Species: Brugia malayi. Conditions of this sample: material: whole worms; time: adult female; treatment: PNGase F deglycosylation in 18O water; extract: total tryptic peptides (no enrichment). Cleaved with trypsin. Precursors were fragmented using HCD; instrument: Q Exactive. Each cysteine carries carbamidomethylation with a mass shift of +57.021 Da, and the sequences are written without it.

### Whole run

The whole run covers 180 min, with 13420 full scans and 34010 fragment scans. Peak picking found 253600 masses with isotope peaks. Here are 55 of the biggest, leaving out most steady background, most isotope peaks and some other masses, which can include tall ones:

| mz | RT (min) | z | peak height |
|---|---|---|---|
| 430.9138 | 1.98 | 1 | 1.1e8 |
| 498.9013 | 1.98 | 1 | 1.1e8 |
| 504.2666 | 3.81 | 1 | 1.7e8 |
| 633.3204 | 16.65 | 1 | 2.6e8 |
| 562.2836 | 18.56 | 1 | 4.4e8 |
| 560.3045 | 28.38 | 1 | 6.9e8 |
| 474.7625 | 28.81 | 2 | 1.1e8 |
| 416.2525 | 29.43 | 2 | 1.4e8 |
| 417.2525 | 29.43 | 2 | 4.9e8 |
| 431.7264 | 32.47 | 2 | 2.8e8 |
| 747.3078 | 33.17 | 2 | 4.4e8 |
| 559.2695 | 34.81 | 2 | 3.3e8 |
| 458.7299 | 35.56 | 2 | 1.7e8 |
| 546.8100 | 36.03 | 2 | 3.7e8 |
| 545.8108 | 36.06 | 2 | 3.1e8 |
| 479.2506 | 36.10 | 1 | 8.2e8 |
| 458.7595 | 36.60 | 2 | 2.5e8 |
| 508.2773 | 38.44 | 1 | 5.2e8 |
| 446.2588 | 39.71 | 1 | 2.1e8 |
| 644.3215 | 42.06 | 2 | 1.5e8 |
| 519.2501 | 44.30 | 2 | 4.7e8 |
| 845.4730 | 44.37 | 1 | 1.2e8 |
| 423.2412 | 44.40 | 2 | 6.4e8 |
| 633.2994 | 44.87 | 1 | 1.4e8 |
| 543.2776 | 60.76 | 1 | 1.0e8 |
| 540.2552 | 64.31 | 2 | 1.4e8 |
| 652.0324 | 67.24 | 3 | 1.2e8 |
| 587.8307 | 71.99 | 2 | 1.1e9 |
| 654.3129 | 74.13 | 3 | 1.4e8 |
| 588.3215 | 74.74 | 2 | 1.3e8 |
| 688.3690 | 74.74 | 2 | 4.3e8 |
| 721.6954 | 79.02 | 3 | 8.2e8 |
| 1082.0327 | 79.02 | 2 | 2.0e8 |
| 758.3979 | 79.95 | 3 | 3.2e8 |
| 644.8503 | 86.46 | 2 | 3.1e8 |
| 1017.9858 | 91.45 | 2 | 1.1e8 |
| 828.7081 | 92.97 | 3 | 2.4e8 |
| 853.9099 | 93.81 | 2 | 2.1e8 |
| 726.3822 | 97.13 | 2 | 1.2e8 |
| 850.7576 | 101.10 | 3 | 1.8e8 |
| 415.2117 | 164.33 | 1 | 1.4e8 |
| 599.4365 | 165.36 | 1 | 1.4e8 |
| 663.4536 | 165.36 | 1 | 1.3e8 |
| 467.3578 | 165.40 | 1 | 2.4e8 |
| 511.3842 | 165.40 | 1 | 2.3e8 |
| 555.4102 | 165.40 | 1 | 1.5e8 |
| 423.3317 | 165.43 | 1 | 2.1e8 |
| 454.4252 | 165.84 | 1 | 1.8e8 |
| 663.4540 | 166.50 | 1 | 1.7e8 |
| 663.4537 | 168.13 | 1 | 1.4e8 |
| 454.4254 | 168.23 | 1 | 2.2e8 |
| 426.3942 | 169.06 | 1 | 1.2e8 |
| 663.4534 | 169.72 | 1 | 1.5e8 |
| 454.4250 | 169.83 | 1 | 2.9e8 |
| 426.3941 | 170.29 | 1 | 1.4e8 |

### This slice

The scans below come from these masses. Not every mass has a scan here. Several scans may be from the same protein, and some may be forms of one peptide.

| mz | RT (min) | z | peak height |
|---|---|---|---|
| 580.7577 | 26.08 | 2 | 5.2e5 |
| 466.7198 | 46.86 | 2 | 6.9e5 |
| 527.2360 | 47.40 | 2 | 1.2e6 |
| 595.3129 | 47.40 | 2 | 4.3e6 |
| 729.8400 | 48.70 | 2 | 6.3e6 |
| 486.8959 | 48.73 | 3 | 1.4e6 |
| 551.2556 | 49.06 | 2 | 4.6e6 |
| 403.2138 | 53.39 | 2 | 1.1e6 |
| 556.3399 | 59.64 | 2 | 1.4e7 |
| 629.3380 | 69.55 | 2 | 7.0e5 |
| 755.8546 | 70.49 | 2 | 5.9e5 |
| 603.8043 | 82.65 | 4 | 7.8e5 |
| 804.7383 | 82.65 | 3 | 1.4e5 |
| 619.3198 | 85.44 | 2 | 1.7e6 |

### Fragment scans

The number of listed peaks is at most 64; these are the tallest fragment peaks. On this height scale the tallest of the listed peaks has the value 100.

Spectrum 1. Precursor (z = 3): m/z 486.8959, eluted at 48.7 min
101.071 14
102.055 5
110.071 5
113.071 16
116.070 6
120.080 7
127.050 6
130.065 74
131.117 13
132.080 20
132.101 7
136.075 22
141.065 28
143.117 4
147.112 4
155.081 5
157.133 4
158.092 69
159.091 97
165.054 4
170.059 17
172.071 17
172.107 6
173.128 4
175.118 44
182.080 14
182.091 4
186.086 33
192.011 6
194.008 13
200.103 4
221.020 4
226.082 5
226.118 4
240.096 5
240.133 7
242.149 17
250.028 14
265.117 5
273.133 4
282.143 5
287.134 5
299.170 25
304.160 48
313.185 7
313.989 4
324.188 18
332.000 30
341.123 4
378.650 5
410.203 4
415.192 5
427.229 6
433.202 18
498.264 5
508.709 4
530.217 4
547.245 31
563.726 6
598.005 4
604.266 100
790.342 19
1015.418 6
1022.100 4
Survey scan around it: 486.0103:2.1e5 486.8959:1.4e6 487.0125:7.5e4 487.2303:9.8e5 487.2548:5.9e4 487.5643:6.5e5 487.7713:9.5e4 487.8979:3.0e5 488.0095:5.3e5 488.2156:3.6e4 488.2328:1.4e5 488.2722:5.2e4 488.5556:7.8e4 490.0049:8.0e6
Proposed peptide: NALQAGNWGNEER - 0.99
Annotated peaks: 101.071 = Q immonium, 102.055 = E immonium, 158.092 = a2+, 159.091 = W immonium, 172.071 = int. GN, 172.107 = int. QA-CO, 175.118 = y1+, 186.086 = b2+, 200.103 = int. QA, 242.149 = int. LQ, 265.117 = y4-H2O++, 282.143 = b3-NH3+, 287.134 = y2-NH3+, 299.170 = b3+, 304.160 = y2+, 313.185 = int. ALQ, 410.203 = b4-NH3+, 415.192 = y3-H2O+, 427.229 = b4+, 433.202 = y3+, 498.264 = b5+, 530.217 = y4-NH3+, 547.245 = y4+, 604.266 = y5+, 790.342 = y6+, 1015.418 = y9-NH3+

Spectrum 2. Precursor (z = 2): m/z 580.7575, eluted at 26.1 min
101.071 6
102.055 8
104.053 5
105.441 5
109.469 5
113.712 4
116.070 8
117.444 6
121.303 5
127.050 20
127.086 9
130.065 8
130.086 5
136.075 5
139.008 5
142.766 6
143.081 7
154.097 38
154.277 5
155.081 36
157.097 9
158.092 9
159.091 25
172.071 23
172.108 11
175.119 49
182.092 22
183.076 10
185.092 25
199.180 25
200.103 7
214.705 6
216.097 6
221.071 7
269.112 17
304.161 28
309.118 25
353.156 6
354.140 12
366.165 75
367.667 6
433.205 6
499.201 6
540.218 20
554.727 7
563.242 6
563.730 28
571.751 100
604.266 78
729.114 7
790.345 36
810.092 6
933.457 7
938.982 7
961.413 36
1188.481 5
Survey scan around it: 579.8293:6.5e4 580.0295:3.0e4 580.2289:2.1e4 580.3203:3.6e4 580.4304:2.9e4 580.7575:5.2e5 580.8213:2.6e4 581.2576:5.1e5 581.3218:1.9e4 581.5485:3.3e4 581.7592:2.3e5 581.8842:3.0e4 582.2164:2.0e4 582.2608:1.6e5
Against scan 1, this peptide measures about 298.17 Da lighter. The peaks in common include that scan's y1+, y2+, y3+, y5+ and y6+. Moved by the same mass: scan 1's b5+ to 200.103 (b2+ here).
Proposed peptide: QAGNWGNEER - 0.99
Annotated peaks: 101.071 = a1+, 102.055 = E immonium, 158.092 = y1-NH3+, 159.091 = W immonium, 172.071 = int. GN, 172.108 = a2+, 175.119 = y1+, 182.092 = b2-H2O+, 183.076 = b2-NH3+, 200.103 = b2+, 304.161 = y2+, 353.156 = b4-H2O+, 354.140 = b4-NH3+, 433.205 = y3+, 540.218 = b5-NH3+, 571.751 = parent-H2O++, 604.266 = y5+, 790.345 = y6+, 961.413 = y8+

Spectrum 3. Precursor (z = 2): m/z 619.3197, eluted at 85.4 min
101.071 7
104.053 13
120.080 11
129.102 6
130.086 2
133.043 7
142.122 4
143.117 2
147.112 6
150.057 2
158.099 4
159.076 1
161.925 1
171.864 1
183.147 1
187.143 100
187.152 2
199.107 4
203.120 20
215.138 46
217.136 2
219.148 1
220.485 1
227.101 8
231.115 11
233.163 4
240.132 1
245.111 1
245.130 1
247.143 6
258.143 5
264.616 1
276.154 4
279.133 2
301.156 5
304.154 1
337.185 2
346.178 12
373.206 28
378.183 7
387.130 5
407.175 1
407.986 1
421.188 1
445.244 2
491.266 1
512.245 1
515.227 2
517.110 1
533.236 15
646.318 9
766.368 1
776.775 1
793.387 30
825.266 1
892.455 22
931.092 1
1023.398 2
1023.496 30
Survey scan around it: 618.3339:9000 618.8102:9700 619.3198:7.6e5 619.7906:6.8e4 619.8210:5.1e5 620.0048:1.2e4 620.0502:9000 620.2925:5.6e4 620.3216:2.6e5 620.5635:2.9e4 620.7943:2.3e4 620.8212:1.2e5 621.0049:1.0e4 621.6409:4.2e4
Proposed peptide: TLMVFLCPEK - 0.99
Annotated peaks: 104.053 = M immonium, 120.080 = F immonium, 129.102 = y1-H2O+, 130.086 = y1-NH3+, 133.043 = C(cam) immonium, 147.112 = y1+, 187.143 = a2+, 199.107 = int. PE-CO, 203.120 = int. MV-CO, 215.138 = b2+, 217.136 = int. LM-CO, 219.148 = int. VF-CO, 227.101 = int. PE, 231.115 = int. MV, 245.130 = int. LM, 247.143 = int. VF, 258.143 = y2-H2O+, 276.154 = y2+, 346.178 = b3+, 373.206 = y3+, 378.183 = int. MVF, 387.130 = int. CPE, 421.188 = int. FLC, 445.244 = b4+, 491.266 = int. LMVF, 512.245 = y8++, 515.227 = y4-H2O+, 533.236 = y4+, 646.318 = y5+, 793.387 = y6+, 892.455 = y7+, 1023.496 = y8+

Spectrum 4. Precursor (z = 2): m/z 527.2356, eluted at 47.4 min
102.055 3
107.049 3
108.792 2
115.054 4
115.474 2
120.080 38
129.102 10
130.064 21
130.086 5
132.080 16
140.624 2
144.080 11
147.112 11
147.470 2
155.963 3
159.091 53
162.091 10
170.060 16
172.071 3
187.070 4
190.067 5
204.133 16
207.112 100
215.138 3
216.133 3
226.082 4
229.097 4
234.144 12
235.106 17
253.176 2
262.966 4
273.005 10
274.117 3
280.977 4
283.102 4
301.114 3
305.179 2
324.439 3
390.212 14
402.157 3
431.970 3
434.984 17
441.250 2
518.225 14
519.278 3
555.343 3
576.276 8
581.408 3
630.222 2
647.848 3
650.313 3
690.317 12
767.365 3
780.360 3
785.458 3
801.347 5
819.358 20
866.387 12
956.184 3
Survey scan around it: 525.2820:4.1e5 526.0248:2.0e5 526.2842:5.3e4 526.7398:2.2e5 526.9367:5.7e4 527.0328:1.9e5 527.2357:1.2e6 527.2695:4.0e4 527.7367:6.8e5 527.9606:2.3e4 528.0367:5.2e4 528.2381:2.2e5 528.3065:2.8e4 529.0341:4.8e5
Proposed peptide: SFENGEWGK - 0.99
Annotated peaks: 102.055 = E immonium, 120.080 = F immonium, 129.102 = y1-H2O+, 130.086 = y1-NH3+, 147.112 = y1+, 159.091 = W immonium, 172.071 = int. NG, 187.070 = int. GE, 204.133 = y2+, 207.112 = a2+, 235.106 = b2+, 283.102 = int. ENG-H2O, 301.114 = int. ENG, 390.212 = y3+, 518.225 = parent-H2O++, 576.276 = y5+, 690.317 = y6+, 801.347 = y7-H2O+, 819.358 = y7+

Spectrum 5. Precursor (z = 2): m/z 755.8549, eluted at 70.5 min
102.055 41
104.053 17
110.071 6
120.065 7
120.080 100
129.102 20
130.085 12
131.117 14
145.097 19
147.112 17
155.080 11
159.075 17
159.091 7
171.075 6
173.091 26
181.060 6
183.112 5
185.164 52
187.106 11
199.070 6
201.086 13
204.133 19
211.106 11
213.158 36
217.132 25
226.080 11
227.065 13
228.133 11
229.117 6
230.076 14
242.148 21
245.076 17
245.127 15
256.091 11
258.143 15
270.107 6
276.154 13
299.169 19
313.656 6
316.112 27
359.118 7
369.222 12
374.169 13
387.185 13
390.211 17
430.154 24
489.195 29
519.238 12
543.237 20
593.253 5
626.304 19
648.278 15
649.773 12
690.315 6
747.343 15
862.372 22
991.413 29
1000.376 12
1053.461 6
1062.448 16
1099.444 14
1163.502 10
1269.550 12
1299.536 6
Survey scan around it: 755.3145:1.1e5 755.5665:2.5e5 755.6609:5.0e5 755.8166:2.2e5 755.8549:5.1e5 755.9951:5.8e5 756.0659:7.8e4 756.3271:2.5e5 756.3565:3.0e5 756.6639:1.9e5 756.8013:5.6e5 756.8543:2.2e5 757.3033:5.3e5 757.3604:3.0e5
Against scan 4, the neutral mass is about 457.24 Da heavier. The peaks in common include that scan's y1+, y2+, y3+ and y6+.
Proposed peptide: IVMNSFENGEWGK - 0.99
Annotated peaks: 102.055 = E immonium, 104.053 = M immonium, 120.080 = F immonium, 129.102 = y1-H2O+, 130.085 = y1-NH3+, 147.112 = y1+, 159.091 = W immonium, 185.164 = a2+, 187.106 = y2-NH3+, 204.133 = y2+, 213.158 = b2+, 390.211 = y3+, 430.154 = int. ENGE, 649.773 = y11++, 690.315 = y6+, 1053.461 = y9+
Further peaks fit a co-eluting peptide: INDEAPFEDATAEDVENEEK [z=3] - 228.133 = b2+, 276.154 = y2+, 519.238 = y4+, 543.237 = b5+, 648.278 = y5+, 747.343 = y6+, 862.372 = y7+, 991.413 = y8+, 1062.448 = y9+, 1163.502 = y10+

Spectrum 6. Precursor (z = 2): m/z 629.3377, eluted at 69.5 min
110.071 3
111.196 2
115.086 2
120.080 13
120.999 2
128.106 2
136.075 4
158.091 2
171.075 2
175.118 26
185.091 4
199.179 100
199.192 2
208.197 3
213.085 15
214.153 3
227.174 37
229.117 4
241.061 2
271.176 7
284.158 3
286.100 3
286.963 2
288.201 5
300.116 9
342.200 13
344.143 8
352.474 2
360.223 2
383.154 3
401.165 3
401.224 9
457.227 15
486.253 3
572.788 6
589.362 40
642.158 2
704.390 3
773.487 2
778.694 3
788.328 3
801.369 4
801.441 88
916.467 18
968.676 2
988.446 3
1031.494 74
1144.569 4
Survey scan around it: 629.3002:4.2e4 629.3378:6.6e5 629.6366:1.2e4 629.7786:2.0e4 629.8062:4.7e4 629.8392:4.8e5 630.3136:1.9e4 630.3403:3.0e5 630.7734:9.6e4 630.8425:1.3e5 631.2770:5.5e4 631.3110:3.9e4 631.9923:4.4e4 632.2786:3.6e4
Proposed peptide: LLDDPDSTLIR - 0.99
Annotated peaks: 158.091 = y1-NH3+, 175.118 = y1+, 185.091 = int. DP-CO, 199.179 = a2+, 213.085 = int. DP, 227.174 = b2+, 229.117 = int. LD, 271.176 = y2-NH3+, 288.201 = y2+, 300.116 = int. PDS, 342.200 = b3+, 344.143 = int. LDD, 401.165 = int. PDST, 401.224 = y7++, 457.227 = b4+, 572.788 = y10++, 589.362 = y5+, 704.390 = y6+, 801.441 = y7+, 916.467 = y8+, 1031.494 = y9+, 1144.569 = y10+

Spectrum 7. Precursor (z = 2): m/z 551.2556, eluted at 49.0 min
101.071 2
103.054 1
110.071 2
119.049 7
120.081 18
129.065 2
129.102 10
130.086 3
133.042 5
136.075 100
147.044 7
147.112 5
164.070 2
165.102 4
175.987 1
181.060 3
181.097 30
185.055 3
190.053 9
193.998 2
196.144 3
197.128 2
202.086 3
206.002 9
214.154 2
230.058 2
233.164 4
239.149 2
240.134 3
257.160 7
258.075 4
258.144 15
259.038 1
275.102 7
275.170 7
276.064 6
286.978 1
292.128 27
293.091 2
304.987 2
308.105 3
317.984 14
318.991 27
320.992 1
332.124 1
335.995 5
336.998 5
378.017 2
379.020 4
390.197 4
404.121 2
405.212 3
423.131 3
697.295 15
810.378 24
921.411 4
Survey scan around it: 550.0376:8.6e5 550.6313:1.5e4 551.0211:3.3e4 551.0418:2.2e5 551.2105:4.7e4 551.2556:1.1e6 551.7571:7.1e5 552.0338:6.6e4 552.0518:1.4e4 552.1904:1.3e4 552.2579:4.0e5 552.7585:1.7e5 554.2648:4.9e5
Proposed peptide: YQIFCDQK - 0.99
Annotated peaks: 101.071 = Q immonium, 120.081 = F immonium, 129.102 = y1-H2O+, 130.086 = y1-NH3+, 133.042 = C(cam) immonium, 136.075 = Y immonium, 147.112 = y1+, 257.160 = y2-H2O+, 258.144 = y2-NH3+, 275.102 = b2-NH3+, 275.170 = y2+, 276.064 = int. CD, 292.128 = b2+, 308.105 = int. FC, 390.197 = y3+, 404.121 = int. CDQ, 405.212 = b3+, 423.131 = int. FCD, 697.295 = y5+, 810.378 = y6+, 921.411 = y7-NH3+

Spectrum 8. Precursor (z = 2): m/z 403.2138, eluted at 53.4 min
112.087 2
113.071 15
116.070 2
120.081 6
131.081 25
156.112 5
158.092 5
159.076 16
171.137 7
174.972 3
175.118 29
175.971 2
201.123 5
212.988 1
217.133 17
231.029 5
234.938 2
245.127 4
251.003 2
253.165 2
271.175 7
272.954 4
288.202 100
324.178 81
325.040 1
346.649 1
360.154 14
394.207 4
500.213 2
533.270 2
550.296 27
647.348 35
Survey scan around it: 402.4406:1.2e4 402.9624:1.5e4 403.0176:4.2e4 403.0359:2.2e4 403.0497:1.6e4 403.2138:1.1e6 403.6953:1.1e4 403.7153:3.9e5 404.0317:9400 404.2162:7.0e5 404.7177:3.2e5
Proposed peptide: GTPFDIR - 0.55
Annotated peaks: 112.087 = R-NH3 immonium, 120.081 = F immonium, 131.081 = a2+, 158.092 = y1-NH3+, 159.076 = b2+, 175.118 = y1+, 217.133 = int. PF-CO, 245.127 = int. PF, 271.175 = y2-NH3+, 288.202 = y2+, 324.178 = y5++, 360.154 = int. PFD, 394.207 = parent-H2O++, 500.213 = b5-H2O+, 533.270 = y4-NH3+, 550.296 = y4+, 647.348 = y5+

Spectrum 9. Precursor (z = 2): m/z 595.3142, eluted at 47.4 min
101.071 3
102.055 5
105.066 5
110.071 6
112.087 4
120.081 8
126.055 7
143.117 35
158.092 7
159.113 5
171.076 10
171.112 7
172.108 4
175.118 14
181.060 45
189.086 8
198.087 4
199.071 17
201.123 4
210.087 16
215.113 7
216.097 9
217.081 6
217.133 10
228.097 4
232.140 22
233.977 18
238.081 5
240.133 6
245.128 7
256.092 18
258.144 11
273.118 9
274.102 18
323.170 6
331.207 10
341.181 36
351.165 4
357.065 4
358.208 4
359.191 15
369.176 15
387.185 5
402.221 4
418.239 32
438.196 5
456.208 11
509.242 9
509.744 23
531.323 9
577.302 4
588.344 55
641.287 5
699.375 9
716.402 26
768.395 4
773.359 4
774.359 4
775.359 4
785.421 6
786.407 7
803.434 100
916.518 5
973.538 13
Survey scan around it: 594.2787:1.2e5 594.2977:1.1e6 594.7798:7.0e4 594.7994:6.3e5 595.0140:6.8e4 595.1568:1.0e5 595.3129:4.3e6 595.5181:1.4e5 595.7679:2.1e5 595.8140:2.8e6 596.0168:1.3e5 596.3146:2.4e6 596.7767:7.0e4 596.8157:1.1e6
Proposed peptide: ESGISQGLSVGR - 0.99
Annotated peaks: 101.071 = Q immonium, 102.055 = a1+, 112.087 = R-NH3 immonium, 143.117 = int. GI-CO, 158.092 = y1-NH3+, 171.112 = int. GI, 175.118 = y1+, 189.086 = a2+, 198.087 = int. SQ-H2O, 199.071 = b2-H2O+, 201.123 = int. IS, 215.113 = y2-NH3+, 216.097 = int. SQ, 217.081 = b2+, 232.140 = y2+, 240.133 = int. SGI-H2O, 256.092 = b3-H2O+, 258.144 = int. SGI, 273.118 = int. SQG, 274.102 = b3+, 331.207 = y3+, 359.191 = a4+, 369.176 = b4-H2O+, 387.185 = b4+, 402.221 = y8++, 418.239 = y4+, 456.208 = b5-H2O+, 531.323 = y5+, 588.344 = y6+, 641.287 = b7-H2O+, 699.375 = y7-NH3+, 716.402 = y7+, 785.421 = y8-H2O+, 786.407 = y8-NH3+, 803.434 = y8+, 916.518 = y9+, 973.538 = y10+

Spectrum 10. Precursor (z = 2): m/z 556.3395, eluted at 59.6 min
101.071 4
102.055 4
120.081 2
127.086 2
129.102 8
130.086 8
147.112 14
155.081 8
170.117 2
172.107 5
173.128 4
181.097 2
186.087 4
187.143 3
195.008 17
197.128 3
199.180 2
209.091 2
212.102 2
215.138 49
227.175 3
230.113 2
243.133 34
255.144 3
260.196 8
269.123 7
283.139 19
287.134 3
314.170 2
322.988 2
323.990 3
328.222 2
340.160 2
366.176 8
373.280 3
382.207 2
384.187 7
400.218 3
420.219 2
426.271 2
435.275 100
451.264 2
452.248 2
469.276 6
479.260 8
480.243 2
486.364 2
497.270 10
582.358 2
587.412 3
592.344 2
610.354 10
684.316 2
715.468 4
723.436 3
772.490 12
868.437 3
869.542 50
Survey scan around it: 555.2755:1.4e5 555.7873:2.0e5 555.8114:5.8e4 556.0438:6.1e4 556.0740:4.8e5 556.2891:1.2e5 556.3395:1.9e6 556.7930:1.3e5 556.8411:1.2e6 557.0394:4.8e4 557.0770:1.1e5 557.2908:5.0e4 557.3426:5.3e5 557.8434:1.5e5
Proposed peptide: IEPGQTLIIK - 0.99
Annotated peaks: 101.071 = Q immonium, 102.055 = E immonium, 127.086 = int. PG-CO, 129.102 = y1-H2O+, 130.086 = y1-NH3+, 147.112 = y1+, 155.081 = int. PG, 186.087 = int. GQ, 199.180 = int. LI-CO, 212.102 = int. QT-H2O, 215.138 = a2+, 227.175 = int. LI, 230.113 = int. QT, 243.133 = b2+, 260.196 = y2+, 269.123 = int. GQT-H2O, 283.139 = int. PGQ, 287.134 = int. GQT, 328.222 = int. TLI, 373.280 = y3+, 384.187 = int. PGQT, 400.218 = int. GQTL, 426.271 = y8-H2O++, 435.275 = y8++, 486.364 = y4+, 497.270 = int. PGQTL, 587.412 = y5+, 610.354 = int. PGQTLI, 715.468 = y6+, 772.490 = y7+, 869.542 = y8+

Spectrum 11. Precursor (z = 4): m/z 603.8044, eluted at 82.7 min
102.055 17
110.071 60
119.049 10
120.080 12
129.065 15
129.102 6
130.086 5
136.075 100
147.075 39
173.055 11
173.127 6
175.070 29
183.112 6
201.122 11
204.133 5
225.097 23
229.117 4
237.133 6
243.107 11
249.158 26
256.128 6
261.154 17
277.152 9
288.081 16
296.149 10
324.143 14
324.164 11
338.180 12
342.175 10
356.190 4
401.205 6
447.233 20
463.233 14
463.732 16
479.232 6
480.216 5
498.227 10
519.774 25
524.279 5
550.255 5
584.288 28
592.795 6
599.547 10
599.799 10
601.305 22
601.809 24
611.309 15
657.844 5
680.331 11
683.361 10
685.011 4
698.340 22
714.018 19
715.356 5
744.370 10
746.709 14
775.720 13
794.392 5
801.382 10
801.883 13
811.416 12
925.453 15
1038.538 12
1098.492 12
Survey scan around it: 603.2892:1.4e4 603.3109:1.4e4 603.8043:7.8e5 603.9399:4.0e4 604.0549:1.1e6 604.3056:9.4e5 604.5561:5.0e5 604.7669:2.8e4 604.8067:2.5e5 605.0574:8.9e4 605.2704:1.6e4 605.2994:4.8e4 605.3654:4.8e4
Proposed peptide: SSVSHLSIDGDLYLNQVHWGGK - 0.99
Annotated peaks: 110.071 = H immonium, 129.102 = y1-H2O+, 130.086 = y1-NH3+, 136.075 = Y immonium, 147.075 = a2+, 173.055 = int. DG, 173.127 = int. LS-CO, 175.070 = b2+, 183.112 = int. LS-H2O, 201.122 = int. LS, 204.133 = y2+, 225.097 = int. SH, 229.117 = int. ID, 237.133 = int. VH, 243.107 = int. NQ, 249.158 = int. LY-CO, 256.128 = b3-H2O+, 261.154 = y3+, 277.152 = int. LY, 288.081 = int. DGD, 296.149 = int. HW-CO, 324.143 = int. HW, 324.164 = int. VSH, 338.180 = int. SHL, 342.175 = int. NQV, 356.190 = int. LNQ, 401.205 = y10+++, 447.233 = y4+, 463.233 = y8++, 463.732 = b9++, 479.232 = int. NQVH, 480.216 = b5-H2O+, 498.227 = b5+, 519.774 = y9++, 584.288 = y5+, 592.795 = y10-NH3++, 599.547 = parent-NH3++++, 599.799 = parent-NH3++++ 13C, 601.305 = y10++, 601.809 = y10++ 13C, 611.309 = b6+, 657.844 = y11++, 680.331 = b7-H2O+, 683.361 = y6+, 698.340 = b7+, 715.356 = y12++, 744.370 = b14++, 746.709 = y20+++, 775.720 = y21+++, 794.392 = y7-NH3+, 801.382 = b15++, 801.883 = b15++ 13C, 811.416 = b8+, 925.453 = y8+, 1038.538 = y9+, 1098.492 = b11+

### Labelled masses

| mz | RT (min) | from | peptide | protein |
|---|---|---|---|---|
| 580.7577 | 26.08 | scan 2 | QAGNWGNEER | bma-lec-1 |
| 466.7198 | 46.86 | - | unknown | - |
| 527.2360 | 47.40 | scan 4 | SFENGEWGK | bma-lec-1 |
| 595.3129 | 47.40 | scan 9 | ESGISQGLSVGR | bma-lec-1 |
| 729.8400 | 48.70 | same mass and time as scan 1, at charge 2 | NALQAGNWGNEER | bma-lec-1 |
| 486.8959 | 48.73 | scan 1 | NALQAGNWGNEER | bma-lec-1 |
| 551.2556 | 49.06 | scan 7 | YQIFCDQK | bma-lec-1 |
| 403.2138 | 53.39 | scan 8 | GTPFDIR (uncertain) | bma-lec-1, if the peptide is right |
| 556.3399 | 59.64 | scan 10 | IEPGQTLIIK | bma-lec-1 |
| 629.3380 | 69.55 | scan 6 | LLDDPDSTLIR | Bm4435 (A0A4E9EYK4) |
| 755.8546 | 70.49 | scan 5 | IVMNSFENGEWGK | bma-lec-1 |
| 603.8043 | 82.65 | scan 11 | SSVSHLSIDGDLYLNQVHWGGK | bma-lec-1 |
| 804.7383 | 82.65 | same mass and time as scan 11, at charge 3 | SSVSHLSIDGDLYLNQVHWGGK | bma-lec-1 |
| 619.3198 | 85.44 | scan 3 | TLMVFLCPEK | bma-lec-1 |

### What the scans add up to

- Scans 1, 2, 3, 4, 5, 7, 9, 10 and 11: 9 peptides of Galectin (bma-lec-1, A0A0K0JMF7). These scans cover residues 19-28, 67-79, 104-111, 123-144, 151-172 and 204-216 of its 277 residues. Scan 8 may belong here too.